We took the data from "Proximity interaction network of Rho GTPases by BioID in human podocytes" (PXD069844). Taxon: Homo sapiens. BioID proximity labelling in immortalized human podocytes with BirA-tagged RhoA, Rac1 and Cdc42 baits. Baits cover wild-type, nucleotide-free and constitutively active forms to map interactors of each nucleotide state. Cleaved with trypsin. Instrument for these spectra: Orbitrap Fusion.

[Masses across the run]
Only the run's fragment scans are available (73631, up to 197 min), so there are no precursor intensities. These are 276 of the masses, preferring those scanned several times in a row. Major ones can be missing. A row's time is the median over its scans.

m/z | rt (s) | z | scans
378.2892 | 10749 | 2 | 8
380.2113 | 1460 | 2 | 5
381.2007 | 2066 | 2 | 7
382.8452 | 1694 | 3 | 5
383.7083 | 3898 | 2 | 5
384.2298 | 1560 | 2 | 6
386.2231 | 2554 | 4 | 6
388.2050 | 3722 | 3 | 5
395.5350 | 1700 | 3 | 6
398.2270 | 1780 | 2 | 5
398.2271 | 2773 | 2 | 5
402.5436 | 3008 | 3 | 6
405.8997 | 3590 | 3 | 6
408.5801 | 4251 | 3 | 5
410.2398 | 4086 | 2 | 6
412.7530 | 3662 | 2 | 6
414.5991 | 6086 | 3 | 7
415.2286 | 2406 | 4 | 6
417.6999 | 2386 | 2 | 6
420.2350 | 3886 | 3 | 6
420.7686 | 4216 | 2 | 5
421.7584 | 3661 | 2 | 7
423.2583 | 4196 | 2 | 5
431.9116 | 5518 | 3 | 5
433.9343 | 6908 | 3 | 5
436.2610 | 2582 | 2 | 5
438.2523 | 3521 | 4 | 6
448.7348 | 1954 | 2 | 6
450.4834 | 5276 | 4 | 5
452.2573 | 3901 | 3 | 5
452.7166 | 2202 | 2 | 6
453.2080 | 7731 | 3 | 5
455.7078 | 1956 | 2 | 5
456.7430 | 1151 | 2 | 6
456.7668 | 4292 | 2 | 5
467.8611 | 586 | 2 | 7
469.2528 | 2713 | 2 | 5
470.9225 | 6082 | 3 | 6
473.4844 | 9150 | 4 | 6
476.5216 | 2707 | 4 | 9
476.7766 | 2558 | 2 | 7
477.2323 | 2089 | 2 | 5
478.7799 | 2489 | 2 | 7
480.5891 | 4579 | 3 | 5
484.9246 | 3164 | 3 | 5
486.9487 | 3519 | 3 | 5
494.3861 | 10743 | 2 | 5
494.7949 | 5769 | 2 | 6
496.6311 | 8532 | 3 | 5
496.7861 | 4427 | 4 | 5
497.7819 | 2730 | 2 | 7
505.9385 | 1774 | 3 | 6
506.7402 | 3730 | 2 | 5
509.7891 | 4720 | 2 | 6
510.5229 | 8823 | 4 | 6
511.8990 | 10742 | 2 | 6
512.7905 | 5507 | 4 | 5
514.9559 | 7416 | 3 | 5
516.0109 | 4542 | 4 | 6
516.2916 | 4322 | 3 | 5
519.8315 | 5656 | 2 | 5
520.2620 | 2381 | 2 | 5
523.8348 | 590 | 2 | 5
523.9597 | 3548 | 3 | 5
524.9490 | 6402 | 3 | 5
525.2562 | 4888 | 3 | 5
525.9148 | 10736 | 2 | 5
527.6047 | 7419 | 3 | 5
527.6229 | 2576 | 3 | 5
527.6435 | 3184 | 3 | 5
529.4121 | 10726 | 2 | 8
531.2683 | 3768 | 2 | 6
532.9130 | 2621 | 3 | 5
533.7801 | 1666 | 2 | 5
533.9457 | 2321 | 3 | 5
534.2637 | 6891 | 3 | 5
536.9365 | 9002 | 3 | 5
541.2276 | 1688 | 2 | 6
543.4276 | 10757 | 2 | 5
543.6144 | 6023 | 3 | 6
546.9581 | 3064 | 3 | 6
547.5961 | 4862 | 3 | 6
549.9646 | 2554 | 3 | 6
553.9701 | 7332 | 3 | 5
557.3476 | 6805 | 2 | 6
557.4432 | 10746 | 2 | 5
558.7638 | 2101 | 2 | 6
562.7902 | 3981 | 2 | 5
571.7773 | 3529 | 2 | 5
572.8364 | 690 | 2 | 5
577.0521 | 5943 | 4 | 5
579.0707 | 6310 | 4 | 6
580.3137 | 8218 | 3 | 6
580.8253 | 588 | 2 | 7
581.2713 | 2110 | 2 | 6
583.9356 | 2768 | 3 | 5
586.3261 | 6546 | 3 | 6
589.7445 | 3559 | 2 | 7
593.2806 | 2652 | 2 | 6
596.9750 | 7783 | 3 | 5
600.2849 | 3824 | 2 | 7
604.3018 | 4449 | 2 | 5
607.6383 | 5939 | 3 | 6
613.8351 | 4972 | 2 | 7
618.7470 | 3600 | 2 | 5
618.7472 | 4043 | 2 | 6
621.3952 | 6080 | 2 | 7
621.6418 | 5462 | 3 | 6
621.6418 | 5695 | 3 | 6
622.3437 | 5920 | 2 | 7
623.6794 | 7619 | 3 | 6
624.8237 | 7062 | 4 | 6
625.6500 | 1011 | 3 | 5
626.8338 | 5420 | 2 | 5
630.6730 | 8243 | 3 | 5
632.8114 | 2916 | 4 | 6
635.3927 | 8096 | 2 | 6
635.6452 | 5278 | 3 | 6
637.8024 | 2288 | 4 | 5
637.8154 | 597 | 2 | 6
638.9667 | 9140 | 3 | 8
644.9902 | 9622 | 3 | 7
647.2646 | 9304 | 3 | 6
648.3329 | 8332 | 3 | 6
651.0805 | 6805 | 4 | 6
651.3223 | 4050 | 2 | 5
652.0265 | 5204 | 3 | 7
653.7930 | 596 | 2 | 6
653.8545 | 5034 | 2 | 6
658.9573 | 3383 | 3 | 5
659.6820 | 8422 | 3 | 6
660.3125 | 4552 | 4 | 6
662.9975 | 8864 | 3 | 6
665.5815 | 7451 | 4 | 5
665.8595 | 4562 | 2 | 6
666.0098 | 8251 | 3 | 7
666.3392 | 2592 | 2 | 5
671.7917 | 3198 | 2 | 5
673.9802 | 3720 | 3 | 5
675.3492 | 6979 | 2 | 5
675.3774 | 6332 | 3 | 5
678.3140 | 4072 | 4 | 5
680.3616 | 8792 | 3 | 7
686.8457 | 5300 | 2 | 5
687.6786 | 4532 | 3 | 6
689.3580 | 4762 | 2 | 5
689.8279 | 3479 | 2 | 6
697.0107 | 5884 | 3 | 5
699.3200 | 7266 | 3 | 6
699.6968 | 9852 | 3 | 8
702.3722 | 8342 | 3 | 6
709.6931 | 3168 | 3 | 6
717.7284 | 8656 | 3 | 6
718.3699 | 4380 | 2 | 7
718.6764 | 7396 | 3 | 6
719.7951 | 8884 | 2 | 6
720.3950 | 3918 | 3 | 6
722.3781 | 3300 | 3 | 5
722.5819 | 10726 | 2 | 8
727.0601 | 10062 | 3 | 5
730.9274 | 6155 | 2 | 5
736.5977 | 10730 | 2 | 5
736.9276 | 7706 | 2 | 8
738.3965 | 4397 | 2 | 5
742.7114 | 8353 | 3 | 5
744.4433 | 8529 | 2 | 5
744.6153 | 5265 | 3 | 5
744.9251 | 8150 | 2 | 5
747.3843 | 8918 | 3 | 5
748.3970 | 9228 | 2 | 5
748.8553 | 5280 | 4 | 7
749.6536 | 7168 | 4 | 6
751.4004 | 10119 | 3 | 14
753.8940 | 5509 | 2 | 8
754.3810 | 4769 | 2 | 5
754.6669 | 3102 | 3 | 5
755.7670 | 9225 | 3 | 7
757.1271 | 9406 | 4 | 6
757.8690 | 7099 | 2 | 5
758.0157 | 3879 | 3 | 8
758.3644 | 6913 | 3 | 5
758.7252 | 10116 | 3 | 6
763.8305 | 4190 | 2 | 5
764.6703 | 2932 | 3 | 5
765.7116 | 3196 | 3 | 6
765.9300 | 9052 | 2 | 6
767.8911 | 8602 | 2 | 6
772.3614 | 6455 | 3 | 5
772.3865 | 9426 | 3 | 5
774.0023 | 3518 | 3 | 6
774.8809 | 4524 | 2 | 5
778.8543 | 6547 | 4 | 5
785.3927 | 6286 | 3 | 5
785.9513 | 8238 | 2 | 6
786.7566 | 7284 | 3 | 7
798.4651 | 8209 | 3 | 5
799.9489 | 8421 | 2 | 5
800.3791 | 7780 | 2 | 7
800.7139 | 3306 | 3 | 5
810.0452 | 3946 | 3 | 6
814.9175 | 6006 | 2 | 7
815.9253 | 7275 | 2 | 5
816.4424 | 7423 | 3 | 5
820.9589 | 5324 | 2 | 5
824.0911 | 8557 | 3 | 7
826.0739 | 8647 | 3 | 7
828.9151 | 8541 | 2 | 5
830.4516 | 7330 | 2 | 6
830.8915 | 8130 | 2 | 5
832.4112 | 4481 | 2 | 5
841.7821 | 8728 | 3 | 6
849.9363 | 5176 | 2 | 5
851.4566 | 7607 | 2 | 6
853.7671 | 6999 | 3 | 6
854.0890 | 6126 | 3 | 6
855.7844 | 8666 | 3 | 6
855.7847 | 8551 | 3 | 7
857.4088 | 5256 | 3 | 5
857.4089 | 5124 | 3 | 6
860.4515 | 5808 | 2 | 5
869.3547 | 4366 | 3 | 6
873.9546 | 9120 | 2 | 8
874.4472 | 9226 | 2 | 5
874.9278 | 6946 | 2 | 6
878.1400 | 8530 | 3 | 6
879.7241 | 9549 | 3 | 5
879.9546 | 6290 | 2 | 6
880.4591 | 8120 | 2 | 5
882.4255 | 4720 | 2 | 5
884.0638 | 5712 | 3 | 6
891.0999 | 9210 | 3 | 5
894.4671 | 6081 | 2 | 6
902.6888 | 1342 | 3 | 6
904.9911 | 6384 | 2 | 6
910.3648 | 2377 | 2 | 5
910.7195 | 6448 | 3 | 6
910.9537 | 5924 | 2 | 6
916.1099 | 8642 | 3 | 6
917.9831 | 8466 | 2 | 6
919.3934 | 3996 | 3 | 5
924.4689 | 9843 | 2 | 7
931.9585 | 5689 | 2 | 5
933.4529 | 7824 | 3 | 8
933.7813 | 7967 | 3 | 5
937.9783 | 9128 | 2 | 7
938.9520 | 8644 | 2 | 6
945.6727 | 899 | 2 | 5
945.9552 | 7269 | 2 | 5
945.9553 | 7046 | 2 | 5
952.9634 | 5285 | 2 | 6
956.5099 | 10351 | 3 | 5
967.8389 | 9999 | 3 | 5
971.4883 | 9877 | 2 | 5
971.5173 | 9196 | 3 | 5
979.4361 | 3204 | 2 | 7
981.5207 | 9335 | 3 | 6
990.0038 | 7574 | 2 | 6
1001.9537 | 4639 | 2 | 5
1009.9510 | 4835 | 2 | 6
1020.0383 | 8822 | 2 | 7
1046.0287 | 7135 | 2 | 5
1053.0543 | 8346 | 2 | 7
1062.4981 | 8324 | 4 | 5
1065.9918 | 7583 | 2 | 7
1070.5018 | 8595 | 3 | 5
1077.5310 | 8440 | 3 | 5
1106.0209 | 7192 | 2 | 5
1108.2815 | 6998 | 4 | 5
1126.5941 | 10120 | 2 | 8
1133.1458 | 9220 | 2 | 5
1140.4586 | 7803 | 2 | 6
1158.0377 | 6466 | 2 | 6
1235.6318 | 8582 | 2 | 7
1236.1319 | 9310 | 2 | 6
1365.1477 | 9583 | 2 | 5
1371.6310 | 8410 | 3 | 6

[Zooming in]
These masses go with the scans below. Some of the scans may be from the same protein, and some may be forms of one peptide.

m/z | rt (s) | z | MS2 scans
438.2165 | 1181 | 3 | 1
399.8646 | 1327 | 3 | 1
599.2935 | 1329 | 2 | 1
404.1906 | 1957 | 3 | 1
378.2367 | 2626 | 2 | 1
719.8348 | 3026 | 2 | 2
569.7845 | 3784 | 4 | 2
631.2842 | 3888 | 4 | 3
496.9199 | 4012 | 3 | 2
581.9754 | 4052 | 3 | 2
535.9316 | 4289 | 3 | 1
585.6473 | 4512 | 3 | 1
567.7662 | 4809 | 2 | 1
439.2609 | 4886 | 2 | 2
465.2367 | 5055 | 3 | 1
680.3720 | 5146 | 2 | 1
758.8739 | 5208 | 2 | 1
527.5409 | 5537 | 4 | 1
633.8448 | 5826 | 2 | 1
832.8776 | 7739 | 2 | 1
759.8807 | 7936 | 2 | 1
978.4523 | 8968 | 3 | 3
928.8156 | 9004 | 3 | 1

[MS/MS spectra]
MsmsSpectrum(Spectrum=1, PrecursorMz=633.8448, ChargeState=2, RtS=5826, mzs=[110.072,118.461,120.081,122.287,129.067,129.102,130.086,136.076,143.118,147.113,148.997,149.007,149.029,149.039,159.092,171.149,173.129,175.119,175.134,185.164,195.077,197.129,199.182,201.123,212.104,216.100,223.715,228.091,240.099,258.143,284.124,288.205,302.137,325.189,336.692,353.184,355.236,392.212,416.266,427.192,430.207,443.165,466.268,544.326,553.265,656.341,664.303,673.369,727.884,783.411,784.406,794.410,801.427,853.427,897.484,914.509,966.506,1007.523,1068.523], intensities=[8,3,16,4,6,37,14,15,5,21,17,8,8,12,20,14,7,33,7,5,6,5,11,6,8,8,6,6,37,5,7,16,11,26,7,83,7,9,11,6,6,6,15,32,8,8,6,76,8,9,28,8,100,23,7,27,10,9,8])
Peaks accounted for: 175.12: y1 | 288.21: y2 | 416.27: y3 | 544.33: y4 | 673.37: y5 | 801.43: y6 | 914.51: y7 | 240.10: b2 | 353.18: b3 | 466.27: b4 | 656.34: y5-NH3 | 783.41: y6-H2O | 784.41: y6-NH3 | 392.21: y6-H2O++ | 897.48: y7-NH3 | 212.10: a2 | 325.19: a3 | 355.24: internal QLL
Likeliest peptide: (pyro)-QQLLQEQQLR (almost certain, 99%)

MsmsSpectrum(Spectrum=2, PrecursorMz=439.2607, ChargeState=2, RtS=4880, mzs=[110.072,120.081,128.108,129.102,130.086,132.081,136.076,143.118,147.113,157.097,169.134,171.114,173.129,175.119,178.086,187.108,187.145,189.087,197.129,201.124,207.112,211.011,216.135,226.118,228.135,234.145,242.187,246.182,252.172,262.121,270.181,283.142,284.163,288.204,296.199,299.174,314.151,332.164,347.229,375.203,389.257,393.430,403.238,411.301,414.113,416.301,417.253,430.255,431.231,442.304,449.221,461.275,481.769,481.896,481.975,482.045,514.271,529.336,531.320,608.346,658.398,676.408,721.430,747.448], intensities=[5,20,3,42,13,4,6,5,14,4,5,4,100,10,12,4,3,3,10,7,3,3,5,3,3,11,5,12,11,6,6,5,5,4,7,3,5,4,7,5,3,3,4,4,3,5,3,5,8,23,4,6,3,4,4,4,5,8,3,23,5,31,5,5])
Peaks accounted for: 147.11: y1 | 234.15: y2 | 347.23: y3 | 461.28: y4 | 608.35: y5 | 721.43: y6 | 157.10: b1 | 270.18: b2 | 417.25: b3 | 130.09: y1-NH3 | 216.14: y2-H2O | 252.17: b2-H2O | 514.27: b4-NH3 | 129.10: a1 | 242.19: a2 | 389.26: a3 | 430.26: prec-H2O++ | 375.20: internal LFN | 120.08: Imm-F
Likeliest peptide: (fo)-KLFNLSK (highly likely, 85%) or K(fo)LFNLSK (less likely, 5%)
The site of the modification is ambiguous.

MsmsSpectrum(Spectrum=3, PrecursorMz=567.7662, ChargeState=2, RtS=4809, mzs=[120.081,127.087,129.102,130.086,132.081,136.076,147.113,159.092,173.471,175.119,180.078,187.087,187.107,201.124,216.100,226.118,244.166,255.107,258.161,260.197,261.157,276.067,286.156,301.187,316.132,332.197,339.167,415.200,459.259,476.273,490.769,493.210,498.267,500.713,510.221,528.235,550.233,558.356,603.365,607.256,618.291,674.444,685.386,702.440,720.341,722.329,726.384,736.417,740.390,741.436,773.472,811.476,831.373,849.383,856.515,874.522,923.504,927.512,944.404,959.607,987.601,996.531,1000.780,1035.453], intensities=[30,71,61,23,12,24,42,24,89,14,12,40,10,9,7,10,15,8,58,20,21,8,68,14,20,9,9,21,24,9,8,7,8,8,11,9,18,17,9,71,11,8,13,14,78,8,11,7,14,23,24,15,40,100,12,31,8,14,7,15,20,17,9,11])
Peaks accounted for: 147.11: y1 | 261.16: y2 | 332.20: y3 | 493.21: y4 | 550.23: y5 | 607.26: y6 | 720.34: y7 | 849.38: y8 | 1035.45: y9 | 286.16: b2 | 415.20: b3 | 129.10: y1-H2O | 130.09: y1-NH3 | 831.37: y8-H2O | 258.16: a2 | 276.07: internal GGC(cm) | 316.13: internal WE | 159.09: Imm-W
Likeliest peptide: VWELGGC(cm)ANK (almost certain, 99%)

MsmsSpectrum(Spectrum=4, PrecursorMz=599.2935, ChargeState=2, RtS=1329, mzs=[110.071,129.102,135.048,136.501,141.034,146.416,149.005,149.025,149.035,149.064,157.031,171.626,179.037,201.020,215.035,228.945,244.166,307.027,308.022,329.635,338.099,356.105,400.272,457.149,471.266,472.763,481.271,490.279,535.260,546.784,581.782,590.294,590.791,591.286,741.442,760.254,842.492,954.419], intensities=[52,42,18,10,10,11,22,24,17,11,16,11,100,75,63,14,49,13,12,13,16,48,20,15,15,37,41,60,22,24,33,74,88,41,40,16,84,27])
Peaks accounted for: 244.17: y2 | 400.27: y3 | 741.44: y6 | 842.49: y7 | 490.28: y8++ | 356.11: b3 | 457.15: b4 | 954.42: b8 | 129.10: y1-H2O | 481.27: y8-H2O++ | 338.10: b3-H2O | 590.29: prec-H2O++ | 590.79: prec-NH3++ | 110.07: Imm-H
Likeliest peptide: C(cm)GHTNNLRPK (almost certain, 99%)

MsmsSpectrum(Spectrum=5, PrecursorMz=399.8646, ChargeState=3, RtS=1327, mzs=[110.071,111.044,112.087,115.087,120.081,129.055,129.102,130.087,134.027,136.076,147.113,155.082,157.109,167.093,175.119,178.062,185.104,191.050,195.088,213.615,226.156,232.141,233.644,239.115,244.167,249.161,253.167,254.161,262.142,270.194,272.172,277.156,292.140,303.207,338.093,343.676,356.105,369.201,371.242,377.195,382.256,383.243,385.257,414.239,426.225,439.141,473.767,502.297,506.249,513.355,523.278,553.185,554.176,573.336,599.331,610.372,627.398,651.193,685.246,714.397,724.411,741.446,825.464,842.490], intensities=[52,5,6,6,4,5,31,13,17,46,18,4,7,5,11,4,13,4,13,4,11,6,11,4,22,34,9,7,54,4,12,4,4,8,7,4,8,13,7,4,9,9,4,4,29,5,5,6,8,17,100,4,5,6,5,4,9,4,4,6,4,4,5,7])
Same neutral mass as scan 4, at another charge and at about the same time. Shared peaks include that scan's b3, y2, y6 and y7.
Peaks accounted for: 147.11: y1 | 244.17: y2 | 513.36: y4 | 627.40: y5 | 741.45: y6 | 842.49: y7 | 356.11: b3 | 685.25: b6 | 129.10: y1-H2O | 130.09: y1-NH3 | 226.16: y2-H2O | 382.26: y3-H2O | 383.24: y3-NH3 | 610.37: y5-NH3 | 724.41: y6-NH3 | 825.46: y7-NH3 | 338.09: b3-H2O | 439.14: b4-H2O | 553.19: b5-H2O | 554.18: b5-NH3 | 134.03: a1 | 191.05: a2 | 110.07: Imm-H | 112.09: Imm-R-NH3
Likeliest peptide: C(cm)GHTNNLRPK (almost certain, 99%)

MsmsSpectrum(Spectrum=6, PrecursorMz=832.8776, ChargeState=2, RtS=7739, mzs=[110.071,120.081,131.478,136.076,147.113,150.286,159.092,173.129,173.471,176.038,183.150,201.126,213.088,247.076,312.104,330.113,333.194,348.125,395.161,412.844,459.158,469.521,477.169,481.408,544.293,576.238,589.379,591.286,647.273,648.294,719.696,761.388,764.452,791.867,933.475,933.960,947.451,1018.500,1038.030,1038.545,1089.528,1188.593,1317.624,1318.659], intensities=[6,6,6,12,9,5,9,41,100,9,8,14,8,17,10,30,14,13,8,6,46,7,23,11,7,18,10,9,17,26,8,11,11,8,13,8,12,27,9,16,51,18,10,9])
Peaks accounted for: 147.11: y1 | 333.19: y2 | 591.29: y4 | 648.29: y5 | 761.39: y6 | 947.45: y8 | 1018.50: y9 | 1089.53: y10 | 1188.59: y11 | 1317.62: y12 | 176.04: b1 | 247.08: b2 | 348.13: b3 | 477.17: b4 | 576.24: b5 | 647.27: b6 | 330.11: b3-H2O | 459.16: b4-H2O | 159.09: Imm-W
Likeliest peptide: (fo)-M(ox)ATEVAADALGEEWK (highly likely, 90%)

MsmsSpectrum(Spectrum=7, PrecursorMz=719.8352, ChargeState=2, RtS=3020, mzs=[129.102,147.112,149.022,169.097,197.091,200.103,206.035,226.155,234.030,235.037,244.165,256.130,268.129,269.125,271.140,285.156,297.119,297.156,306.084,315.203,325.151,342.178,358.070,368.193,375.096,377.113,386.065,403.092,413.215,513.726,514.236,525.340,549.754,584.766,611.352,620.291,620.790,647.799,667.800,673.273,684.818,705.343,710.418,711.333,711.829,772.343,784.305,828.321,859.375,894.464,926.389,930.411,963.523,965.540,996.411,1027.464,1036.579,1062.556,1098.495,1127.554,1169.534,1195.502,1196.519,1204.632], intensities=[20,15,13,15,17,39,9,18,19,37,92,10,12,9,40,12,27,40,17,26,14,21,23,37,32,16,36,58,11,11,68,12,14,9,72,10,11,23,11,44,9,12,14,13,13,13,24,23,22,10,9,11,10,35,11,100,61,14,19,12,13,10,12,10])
Peaks accounted for: 147.11: y1 | 244.17: y2 | 315.20: y3 | 996.41: b8 | 1195.50: b10 | 129.10: y1-H2O | 226.16: y2-H2O | 965.54: y9-H2O
Likeliest peptide: (fo)-HC(cm)ELEQGLQAPK (less likely, 30%) or something unlisted (more likely than not, 70%)

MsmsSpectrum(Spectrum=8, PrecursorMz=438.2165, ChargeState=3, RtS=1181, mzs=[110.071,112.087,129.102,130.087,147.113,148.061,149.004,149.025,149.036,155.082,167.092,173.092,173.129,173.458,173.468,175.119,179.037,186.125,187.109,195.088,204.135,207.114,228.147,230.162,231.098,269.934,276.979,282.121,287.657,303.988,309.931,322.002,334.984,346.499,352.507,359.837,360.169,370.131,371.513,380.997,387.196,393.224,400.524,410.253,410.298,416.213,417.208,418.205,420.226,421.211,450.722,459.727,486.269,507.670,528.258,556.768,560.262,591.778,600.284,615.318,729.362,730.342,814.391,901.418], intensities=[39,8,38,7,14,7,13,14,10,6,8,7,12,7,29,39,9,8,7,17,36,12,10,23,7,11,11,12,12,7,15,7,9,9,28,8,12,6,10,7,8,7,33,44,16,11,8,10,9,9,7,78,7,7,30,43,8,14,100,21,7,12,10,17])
Peaks accounted for: none made
Likeliest peptide: no confident match

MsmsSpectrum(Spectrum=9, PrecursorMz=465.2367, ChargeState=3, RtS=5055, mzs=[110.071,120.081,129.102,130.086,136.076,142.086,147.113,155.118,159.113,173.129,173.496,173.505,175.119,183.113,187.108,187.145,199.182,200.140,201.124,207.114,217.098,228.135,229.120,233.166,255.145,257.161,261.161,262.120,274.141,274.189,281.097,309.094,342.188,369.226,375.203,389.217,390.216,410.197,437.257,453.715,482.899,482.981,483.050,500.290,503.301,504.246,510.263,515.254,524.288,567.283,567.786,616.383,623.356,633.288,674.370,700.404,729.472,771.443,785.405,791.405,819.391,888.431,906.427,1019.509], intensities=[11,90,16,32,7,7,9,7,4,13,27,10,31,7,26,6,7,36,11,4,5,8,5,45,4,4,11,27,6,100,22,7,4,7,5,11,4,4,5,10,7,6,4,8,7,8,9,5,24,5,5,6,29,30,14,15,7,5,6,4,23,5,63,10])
Peaks accounted for: 175.12: y1 | 274.19: y2 | 389.22: y3 | 504.25: y4 | 633.29: y5 | 819.39: y6 | 410.20: y6++ | 906.43: y7 | 453.72: y7++ | 1019.51: y8 | 510.26: y8++ | 567.28: y9++ | 261.16: b2 | 375.20: b3 | 257.16: y2-NH3 | 233.17: a2 | 173.13: internal LS-CO | 183.11: internal LS-H2O | 200.14: internal NL-CO | 201.12: internal LS | 228.14: internal NL | 262.12: internal FN | 274.14: internal SK(cm) | 120.08: Imm-F | 567.79: y9++ isotope
Likeliest peptide: LFNLSK(cm)EDDVR (more likely than not, 75%) or something unlisted (less likely, 25%)

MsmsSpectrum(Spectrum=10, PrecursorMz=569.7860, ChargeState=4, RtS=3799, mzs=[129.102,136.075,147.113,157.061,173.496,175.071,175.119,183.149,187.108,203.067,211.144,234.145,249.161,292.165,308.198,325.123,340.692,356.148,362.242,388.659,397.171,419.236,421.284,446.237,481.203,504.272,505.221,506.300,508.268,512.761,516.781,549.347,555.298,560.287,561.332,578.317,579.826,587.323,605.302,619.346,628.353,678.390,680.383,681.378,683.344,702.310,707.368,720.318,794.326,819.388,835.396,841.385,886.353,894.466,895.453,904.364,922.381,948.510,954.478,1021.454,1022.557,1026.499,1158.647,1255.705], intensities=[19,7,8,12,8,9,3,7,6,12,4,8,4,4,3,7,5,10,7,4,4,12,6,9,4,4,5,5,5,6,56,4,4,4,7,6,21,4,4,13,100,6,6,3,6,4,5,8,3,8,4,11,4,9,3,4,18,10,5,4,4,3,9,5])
Peaks accounted for: 147.11: y1 | 234.15: y2 | 362.24: y3 | 578.32: y5 | 707.37: y6 | 948.51: y8 | 1158.65: y10 | 579.83: y10++ | 1255.71: y11 | 628.35: y11++ | 419.24: y11+++ | 203.07: b2 | 794.33: b8 | 922.38: b9 | 1021.45: b10 | 129.10: y1-H2O | 619.35: y11-H2O++ | 388.66: b8-H2O++ | 904.36: b9-H2O | 175.07: a2 | 183.15: internal PI-CO | 211.14: internal PI | 308.20: internal PPI | 421.28: internal PPIL | 549.35: internal PPILQ | 678.39: internal PPILQE
Likeliest peptide: SDSDKSSSQVPPILQETDKSK (almost certain, 99%)

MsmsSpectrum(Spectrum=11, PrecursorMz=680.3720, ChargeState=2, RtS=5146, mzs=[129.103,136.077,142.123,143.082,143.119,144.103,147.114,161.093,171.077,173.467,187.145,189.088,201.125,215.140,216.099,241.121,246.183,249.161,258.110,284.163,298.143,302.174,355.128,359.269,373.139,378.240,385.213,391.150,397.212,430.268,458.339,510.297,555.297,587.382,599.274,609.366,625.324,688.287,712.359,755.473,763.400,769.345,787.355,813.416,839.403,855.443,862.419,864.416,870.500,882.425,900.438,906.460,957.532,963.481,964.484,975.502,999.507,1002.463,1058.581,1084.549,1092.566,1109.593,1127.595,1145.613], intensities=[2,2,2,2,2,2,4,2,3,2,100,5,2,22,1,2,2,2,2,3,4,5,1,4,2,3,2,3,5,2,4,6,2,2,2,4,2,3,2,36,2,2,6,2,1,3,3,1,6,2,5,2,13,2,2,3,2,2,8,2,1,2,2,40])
Peaks accounted for: 147.11: y1 | 246.18: y2 | 359.27: y3 | 458.34: y4 | 587.38: y5 | 755.47: y7 | 378.24: y7++ | 870.50: y8 | 957.53: y9 | 1058.58: y10 | 1145.61: y11 | 215.14: b2 | 302.17: b3 | 129.10: y1-H2O | 1127.60: y11-H2O | 284.16: b3-H2O | 385.21: b4-H2O | 187.15: a2 | 161.09: internal ST-CO | 171.08: internal ST-H2O | 189.09: internal ST | 201.13: internal IS | 298.14: internal PAE | 391.15: internal STSD | 397.21: internal PAEV | 510.30: internal PAEVL | 609.37: internal PAEVLV
Likeliest peptide: TISTSDPAEVLVK (almost certain, 99%)

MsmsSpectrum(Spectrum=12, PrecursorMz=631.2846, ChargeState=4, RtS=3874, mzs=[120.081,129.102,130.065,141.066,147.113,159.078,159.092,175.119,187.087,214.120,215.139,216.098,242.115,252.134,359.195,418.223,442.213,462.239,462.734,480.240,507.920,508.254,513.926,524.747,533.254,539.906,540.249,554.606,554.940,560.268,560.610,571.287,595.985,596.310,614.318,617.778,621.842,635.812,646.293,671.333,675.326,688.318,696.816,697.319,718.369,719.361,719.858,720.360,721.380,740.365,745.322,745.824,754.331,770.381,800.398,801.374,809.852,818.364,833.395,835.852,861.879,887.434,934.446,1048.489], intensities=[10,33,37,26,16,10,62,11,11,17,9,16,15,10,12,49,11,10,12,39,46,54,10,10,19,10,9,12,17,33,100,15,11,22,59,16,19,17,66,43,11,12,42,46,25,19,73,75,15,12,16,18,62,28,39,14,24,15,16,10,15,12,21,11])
Peaks accounted for: 175.12: y1 | 418.22: y3 | 533.25: y4 | 718.37: y6 | 833.40: y7 | 934.45: y8 | 1048.49: y9 | 524.75: y9++ | 560.27: y10++ | 617.78: y11++ | 646.29: y12++ | 696.82: y13++ | 754.33: y14++ | 818.36: y15++ | 861.88: y16++ | 359.20: b3 | 614.32: b6 | 800.40: b7 | 887.43: b8 | 508.25: b9++ | 745.32: y14-H2O++ | 745.82: y14-NH3++ | 809.85: y15-NH3++ | 596.31: b6-H2O | 141.07: internal SA-H2O | 159.08: internal SA | 216.10: internal SQ | 442.21: internal PSAW | 159.09: Imm-W | 697.32: y13++ isotope
Likeliest peptide: KTEPSAWSQDTGDANTN(deam)GKDWGR (almost certain, 98%)

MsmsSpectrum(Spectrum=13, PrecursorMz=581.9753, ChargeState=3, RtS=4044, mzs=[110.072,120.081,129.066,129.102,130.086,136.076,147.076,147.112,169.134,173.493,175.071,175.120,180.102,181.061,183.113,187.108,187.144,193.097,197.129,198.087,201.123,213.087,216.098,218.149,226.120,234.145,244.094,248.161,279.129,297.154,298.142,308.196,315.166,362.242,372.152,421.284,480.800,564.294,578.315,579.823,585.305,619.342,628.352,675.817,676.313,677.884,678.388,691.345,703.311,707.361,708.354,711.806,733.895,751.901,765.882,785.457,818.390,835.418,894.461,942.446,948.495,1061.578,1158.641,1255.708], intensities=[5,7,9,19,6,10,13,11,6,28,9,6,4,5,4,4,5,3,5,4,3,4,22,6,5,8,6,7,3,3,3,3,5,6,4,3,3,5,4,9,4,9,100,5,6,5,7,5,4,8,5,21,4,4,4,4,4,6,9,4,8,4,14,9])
Compared with scan 10, this peptide measures about 532.21 Da lighter. Recurring here: that scan's y3, y5, y6, y8, y10, y10++, y11 and y11++.
Peaks accounted for: 147.11: y1 | 234.15: y2 | 362.24: y3 | 578.32: y5 | 707.36: y6 | 835.42: y7 | 948.50: y8 | 1061.58: y9 | 1158.64: y10 | 579.82: y10++ | 1255.71: y11 | 628.35: y11++ | 677.88: y12++ | 175.07: b2 | 129.10: y1-H2O | 130.09: y1-NH3 | 818.39: y7-NH3 | 619.34: y11-H2O++ | 244.09: b3-H2O | 372.15: b4-H2O | 147.08: a2 | 169.13: internal VP-CO | 197.13: internal VP | 198.09: internal SQ-H2O | 216.10: internal SQ | 297.15: internal SQV-H2O | 308.20: internal PPI | 315.17: internal SQV | 421.28: internal PPIL | 678.39: internal PPILQE
Likeliest peptide: SSSQVPPILQETDKSK (almost certain, 99%)

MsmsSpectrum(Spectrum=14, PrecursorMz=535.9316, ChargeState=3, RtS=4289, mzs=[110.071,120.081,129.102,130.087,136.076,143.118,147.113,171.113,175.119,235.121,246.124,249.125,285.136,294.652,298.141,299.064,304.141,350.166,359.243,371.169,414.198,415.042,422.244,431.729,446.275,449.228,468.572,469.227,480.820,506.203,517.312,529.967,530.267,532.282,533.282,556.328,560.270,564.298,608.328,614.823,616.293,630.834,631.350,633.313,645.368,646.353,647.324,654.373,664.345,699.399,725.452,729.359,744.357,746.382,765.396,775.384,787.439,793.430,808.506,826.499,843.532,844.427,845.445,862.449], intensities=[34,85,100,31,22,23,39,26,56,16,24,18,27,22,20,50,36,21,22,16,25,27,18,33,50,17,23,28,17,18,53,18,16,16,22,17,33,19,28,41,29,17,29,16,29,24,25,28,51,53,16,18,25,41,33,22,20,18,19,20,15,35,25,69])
Peaks accounted for: 147.11: y1 | 422.24: y3 | 664.35: y5 | 765.40: y6 | 862.45: y7 | 431.73: y7++ | 469.23: b4 | 616.29: b5 | 744.36: b6 | 129.10: y1-H2O | 130.09: y1-NH3 | 533.28: y4-NH3 | 647.32: y5-NH3 | 304.14: b3-H2O | 530.27: prec-NH3+++ | 371.17: internal NQQ | 560.27: internal HFFQ | 110.07: Imm-H | 120.08: Imm-F
Likeliest peptide: SPHFFQPTNQQFK (almost certain, 99%)

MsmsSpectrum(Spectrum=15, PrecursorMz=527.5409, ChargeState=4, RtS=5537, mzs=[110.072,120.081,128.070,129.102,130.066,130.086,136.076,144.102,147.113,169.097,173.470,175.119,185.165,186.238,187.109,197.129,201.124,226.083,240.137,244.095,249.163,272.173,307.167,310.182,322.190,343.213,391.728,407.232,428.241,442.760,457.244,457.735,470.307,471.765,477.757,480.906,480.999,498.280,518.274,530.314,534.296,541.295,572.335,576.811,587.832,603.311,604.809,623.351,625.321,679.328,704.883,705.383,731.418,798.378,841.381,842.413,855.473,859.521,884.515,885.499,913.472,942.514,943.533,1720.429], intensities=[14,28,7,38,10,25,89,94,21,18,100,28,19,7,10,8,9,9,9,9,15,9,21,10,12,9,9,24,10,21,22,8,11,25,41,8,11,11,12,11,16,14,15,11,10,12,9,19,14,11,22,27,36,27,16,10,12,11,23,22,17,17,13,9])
Peaks accounted for: 147.11: y1 | 884.52: y8 | 442.76: y8++ | 343.21: b2 | 913.47: b8 | 457.24: b8++ | 541.30: b10++ | 576.81: b11++ | 129.10: y1-H2O | 130.09: y1-NH3 | 603.31: b12-H2O++
Likeliest peptide: K(cm)REEAAAVPAAAPDDLALLK (about even, 40%) or something unlisted (about even, 60%)

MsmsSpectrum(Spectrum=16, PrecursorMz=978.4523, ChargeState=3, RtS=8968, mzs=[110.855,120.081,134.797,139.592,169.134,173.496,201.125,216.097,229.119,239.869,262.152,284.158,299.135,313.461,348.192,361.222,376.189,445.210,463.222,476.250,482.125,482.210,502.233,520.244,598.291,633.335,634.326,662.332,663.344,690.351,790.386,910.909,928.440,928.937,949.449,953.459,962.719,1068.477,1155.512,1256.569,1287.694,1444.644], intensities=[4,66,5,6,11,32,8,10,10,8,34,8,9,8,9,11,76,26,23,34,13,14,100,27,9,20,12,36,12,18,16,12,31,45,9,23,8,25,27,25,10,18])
Peaks accounted for: 262.15: y2 | 361.22: y3 | 476.25: y4 | 662.33: y5 | 790.39: y6 | 953.46: y7 | 1068.48: y8 | 1155.51: y9 | 1256.57: y10 | 1444.64: y12 | 928.44: y16++ | 229.12: b2 | 376.19: b3 | 463.22: b4 | 520.24: b5 | 633.34: b6 | 690.35: b7 | 949.45: b10 | 445.21: b4-H2O | 502.23: b5-H2O | 201.13: a2 | 348.19: a3 | 216.10: internal SQ | 120.08: Imm-F | 928.94: y16++ isotope
Likeliest peptide: (fo)-SIFSGIGSTAEPVSQSTTSDYQWDVSR (highly likely, 90%)

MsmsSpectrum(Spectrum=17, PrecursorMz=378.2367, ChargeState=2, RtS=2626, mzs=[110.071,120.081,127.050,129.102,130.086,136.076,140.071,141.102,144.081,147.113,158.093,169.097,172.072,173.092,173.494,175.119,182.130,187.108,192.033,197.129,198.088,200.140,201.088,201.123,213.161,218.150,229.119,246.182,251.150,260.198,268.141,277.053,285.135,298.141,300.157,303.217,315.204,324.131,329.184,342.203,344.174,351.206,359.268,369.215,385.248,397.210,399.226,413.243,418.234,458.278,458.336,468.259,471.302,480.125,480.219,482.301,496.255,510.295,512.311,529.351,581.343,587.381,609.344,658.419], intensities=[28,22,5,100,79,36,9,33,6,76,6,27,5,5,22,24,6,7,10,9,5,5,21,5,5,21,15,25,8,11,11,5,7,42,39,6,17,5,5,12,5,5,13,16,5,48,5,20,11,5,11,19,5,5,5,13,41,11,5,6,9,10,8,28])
Compared with scan 11, this peptide measures about 604.27 Da lighter. Shared peaks include that scan's y1, y2, y3, y4 and y5.
Peaks accounted for: 147.11: y1 | 246.18: y2 | 359.27: y3 | 458.34: y4 | 587.38: y5 | 658.42: y6 | 169.10: b2 | 298.14: b3 | 397.21: b4 | 510.30: b5 | 129.10: y1-H2O | 130.09: y1-NH3 | 141.10: a2 | 369.22: a4 | 482.30: a5 | 300.16: internal AEV | 342.20: internal EVL | 413.24: internal AEVL
Likeliest peptide: PAEVLVK (almost certain, 99%)

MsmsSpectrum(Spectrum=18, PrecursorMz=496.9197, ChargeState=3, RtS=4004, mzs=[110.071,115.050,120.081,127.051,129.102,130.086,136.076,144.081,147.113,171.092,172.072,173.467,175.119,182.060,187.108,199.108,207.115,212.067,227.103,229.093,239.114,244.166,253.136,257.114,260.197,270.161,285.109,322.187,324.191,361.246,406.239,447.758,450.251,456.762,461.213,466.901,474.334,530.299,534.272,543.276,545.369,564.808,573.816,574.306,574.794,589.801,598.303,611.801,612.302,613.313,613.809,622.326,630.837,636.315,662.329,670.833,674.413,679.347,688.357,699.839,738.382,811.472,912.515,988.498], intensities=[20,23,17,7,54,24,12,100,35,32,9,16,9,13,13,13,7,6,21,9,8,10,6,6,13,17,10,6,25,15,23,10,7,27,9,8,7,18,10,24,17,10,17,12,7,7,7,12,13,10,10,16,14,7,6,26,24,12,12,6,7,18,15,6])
Peaks accounted for: 147.11: y1 | 260.20: y2 | 361.25: y3 | 474.33: y4 | 545.37: y5 | 674.41: y6 | 811.47: y7 | 406.24: y7++ | 912.52: y8 | 456.76: y8++ | 530.30: y9++ | 573.82: y10++ | 630.84: y11++ | 115.05: b2 | 229.09: b3 | 129.10: y1-H2O | 130.09: y1-NH3 | 447.76: y8-H2O++ | 564.81: y10-H2O++ | 622.33: y11-NH3++ | 679.35: y12-NH3++ | 212.07: b3-NH3 | 110.07: Imm-H | 120.08: Imm-F
Likeliest peptide: GGNNSFTHEALTLK (almost certain, 99%)

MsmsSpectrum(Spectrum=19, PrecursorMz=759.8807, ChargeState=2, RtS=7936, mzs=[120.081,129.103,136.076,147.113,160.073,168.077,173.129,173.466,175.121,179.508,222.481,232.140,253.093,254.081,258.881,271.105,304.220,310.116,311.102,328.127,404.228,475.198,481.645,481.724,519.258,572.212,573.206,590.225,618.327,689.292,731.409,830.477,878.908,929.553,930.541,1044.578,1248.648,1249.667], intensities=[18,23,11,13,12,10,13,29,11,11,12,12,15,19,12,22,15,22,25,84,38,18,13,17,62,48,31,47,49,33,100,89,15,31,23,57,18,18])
Peaks accounted for: 175.12: y1 | 232.14: y2 | 404.23: y4 | 519.26: y5 | 618.33: y6 | 731.41: y7 | 830.48: y8 | 929.55: y9 | 1044.58: y10 | 1248.65: y12 | 271.11: b2 | 328.13: b3 | 475.20: b4 | 590.23: b5 | 689.29: b6 | 253.09: b2-H2O | 254.08: b2-NH3 | 310.12: b3-H2O | 311.10: b3-NH3 | 572.21: b5-H2O | 573.21: b5-NH3 | 120.08: Imm-F
Likeliest peptide: (fo)-NQGFDVVLVDTAGR (highly likely, 85%) or something unlisted (less likely, 15%)

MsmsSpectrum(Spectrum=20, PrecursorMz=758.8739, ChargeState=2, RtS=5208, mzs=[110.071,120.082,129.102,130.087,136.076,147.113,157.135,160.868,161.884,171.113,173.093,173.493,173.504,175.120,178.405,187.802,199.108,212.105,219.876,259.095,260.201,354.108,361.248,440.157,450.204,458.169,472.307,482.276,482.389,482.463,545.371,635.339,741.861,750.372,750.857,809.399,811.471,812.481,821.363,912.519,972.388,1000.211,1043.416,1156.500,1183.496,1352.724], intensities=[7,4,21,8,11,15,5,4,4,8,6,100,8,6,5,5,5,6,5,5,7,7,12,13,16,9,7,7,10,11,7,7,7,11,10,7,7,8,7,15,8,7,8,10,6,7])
Relative to scan 18, this peptide measures about 28.00 Da heavier. Recurring here: scan 18's y1, y2, y3, y5, y7 and y8.
Peaks accounted for: 147.11: y1 | 260.20: y2 | 361.25: y3 | 545.37: y5 | 811.47: y7 | 912.52: y8 | 458.17: b5 | 972.39: b9 | 1043.42: b10 | 1156.50: b11 | 129.10: y1-H2O | 130.09: y1-NH3 | 354.11: b4-NH3 | 440.16: b5-H2O | 750.37: prec-NH3++ | 450.20: internal NSFT | 110.07: Imm-H | 120.08: Imm-F
Likeliest peptide: (fo)-GGNNSFTHEALTLK (more likely than not, 70%) or something unlisted (less likely, 30%)

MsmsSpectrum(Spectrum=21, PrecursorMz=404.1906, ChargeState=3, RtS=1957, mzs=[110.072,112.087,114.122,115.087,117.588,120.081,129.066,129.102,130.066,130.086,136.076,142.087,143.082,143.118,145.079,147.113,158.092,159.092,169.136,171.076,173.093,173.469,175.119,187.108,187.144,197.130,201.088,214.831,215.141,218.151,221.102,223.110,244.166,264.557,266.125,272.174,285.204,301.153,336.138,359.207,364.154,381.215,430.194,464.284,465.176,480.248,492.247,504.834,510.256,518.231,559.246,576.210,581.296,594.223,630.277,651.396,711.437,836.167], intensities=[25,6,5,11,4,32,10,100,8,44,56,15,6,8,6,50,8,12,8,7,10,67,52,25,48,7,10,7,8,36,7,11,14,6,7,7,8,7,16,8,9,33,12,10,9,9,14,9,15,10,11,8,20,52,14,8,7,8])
Peaks accounted for: 147.11: y1 | 218.15: y2 | 381.22: y3 | 510.26: y4 | 581.30: y5 | 301.15: b2 | 430.19: b3 | 559.25: b4 | 630.28: b5 | 129.10: y1-H2O | 130.09: y1-NH3 | 492.25: y4-H2O | 364.15: internal AEY | 136.08: Imm-Y
Likeliest peptide: NK(cm)EEAAEYAK (more likely than not, 75%) or something unlisted (less likely, 25%)

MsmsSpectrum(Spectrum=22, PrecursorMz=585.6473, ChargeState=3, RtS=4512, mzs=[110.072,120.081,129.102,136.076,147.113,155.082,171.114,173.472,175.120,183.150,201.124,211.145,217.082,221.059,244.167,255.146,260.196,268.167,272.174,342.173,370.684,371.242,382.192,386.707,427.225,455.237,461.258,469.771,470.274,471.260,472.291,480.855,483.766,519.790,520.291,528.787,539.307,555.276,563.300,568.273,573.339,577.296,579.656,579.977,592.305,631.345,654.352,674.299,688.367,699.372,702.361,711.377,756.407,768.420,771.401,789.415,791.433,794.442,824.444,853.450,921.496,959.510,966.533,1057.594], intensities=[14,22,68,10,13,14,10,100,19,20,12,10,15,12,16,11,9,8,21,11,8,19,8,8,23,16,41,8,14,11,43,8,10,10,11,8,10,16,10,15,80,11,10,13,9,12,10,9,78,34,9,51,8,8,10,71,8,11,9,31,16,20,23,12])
Peaks accounted for: 175.12: y1 | 272.17: y2 | 371.24: y3 | 472.29: y4 | 573.34: y5 | 688.37: y6 | 789.42: y7 | 959.51: y9 | 528.79: y10++ | 471.26: b4 | 699.37: b6 | 853.45: b8 | 427.23: b8++ | 966.53: b9 | 483.77: b9++ | 255.15: y2-NH3 | 771.40: y7-H2O | 519.79: y10-H2O++ | 568.27: b5-H2O | 579.98: prec-NH3+++ | 155.08: internal PG | 171.11: internal GL | 183.15: internal IP-CO | 201.12: internal TV | 211.15: internal IP | 217.08: internal TD | 268.17: internal IPG | 520.29: y10-H2O++ isotope
Likeliest peptide: KGEK(fo)DIPGLTDTTVPR (about even, 55%) or (fo)-KGEKDIPGLTDTTVPR (less likely, 15%) or K(fo)GEKDIPGLTDTTVPR (less likely, 5%) or something unlisted (less likely, 25%)
The site of the modification is ambiguous.

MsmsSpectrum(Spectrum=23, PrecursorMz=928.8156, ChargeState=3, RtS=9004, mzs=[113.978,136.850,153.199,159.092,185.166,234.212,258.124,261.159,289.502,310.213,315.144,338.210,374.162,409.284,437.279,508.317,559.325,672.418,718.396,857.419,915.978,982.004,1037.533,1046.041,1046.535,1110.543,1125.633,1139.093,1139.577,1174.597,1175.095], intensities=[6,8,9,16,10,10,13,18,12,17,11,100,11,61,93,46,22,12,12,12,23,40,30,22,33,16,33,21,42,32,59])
Peaks accounted for: 261.16: y2 | 559.33: y5 | 1125.63: y10 | 982.00: y18++ | 1046.04: y19++ | 1174.60: y21++ | 338.21: b3 | 437.28: b4 | 508.32: b5 | 915.98: y17-NH3++ | 310.21: a3 | 409.28: a4 | 258.12: internal AW | 159.09: Imm-W | 1046.54: y19++ isotope | 1175.10: y21++ isotope
Likeliest peptide: (pyro)-QLLVAWQDQEGVHATPENLINALNK (highly likely, 90%)

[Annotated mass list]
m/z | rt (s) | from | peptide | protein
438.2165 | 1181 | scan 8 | not assigned | -
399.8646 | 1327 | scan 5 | C(cm)GHTNNLRPK | UBA52
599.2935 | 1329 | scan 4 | C(cm)GHTNNLRPK | UBA52
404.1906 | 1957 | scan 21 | NK(cm)EEAAEYAK (uncertain) | RPS6, if the peptide is right
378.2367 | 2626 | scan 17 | PAEVLVK | MTDH
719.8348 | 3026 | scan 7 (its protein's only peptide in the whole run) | (fo)-HC(cm)ELEQGLQAPK (only a guess) | MAGEA13P, if the peptide is right (rests on one peptide)
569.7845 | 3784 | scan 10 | SDSDKSSSQVPPILQETDKSK | MTDH
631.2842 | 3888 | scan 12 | KTEPSAWSQDTGDANTN(deam)GKDWGR | MTDH
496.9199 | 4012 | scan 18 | GGNNSFTHEALTLK | SRPRA
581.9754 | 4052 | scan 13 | SSSQVPPILQETDKSK | MTDH
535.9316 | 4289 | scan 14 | SPHFFQPTNQQFK | THOC1
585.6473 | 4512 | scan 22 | KGEK(fo)DIPGLTDTTVPR (uncertain) | RPS6, if the peptide is right
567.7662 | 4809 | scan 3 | VWELGGC(cm)ANK | SRPRA
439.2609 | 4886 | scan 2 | (fo)-KLFNLSK (site uncertain) | RPS6
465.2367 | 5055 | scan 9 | LFNLSK(cm)EDDVR (uncertain) | RPS6, if the peptide is right
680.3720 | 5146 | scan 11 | TISTSDPAEVLVK | MTDH
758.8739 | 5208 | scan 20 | (fo)-GGNNSFTHEALTLK (uncertain) | SRPRA, if the peptide is right
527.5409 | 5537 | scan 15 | K(cm)REEAAAVPAAAPDDLALLK (only a guess) | MTDH, if the peptide is right
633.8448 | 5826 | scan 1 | (pyro)-QQLLQEQQLR | MAP4K4
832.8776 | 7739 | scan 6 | (fo)-M(ox)ATEVAADALGEEWK | RPS6
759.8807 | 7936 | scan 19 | (fo)-NQGFDVVLVDTAGR | SRPRA
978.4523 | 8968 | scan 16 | (fo)-SIFSGIGSTAEPVSQSTTSDYQWDVSR | MTDH
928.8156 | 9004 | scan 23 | (pyro)-QLLVAWQDQEGVHATPENLINALNK | THOC1

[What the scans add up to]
- Scans 2 and 6: 2 peptides of Small ribosomal subunit protein eS6 (RPS6, P62753). These scans cover residues 32-46 and 143-149 of its 249 residues. Scans 9, 21 and 22 may belong here too.
- Scans 3, 18 and 19: 3 peptides of Signal recognition particle receptor subunit alpha (SRPRA, P08240). These scans cover residues 42-55, 247-256 and 511-524 of its 638 residues. Scan 20 may belong here too.
- Scans 10, 11, 12, 13, 16 and 17: 6 peptides of Protein LYRIC (MTDH, Q86UE4). These scans cover residues 316-338, 344-370, 492-504 and 527-547 of its 582 residues. Scan 15 may belong here too.
- Scans 14 and 23: 2 peptides of THO complex subunit 1 (THOC1, Q96FV9). These scans cover residues 504-516 and 615-639 of its 657 residues.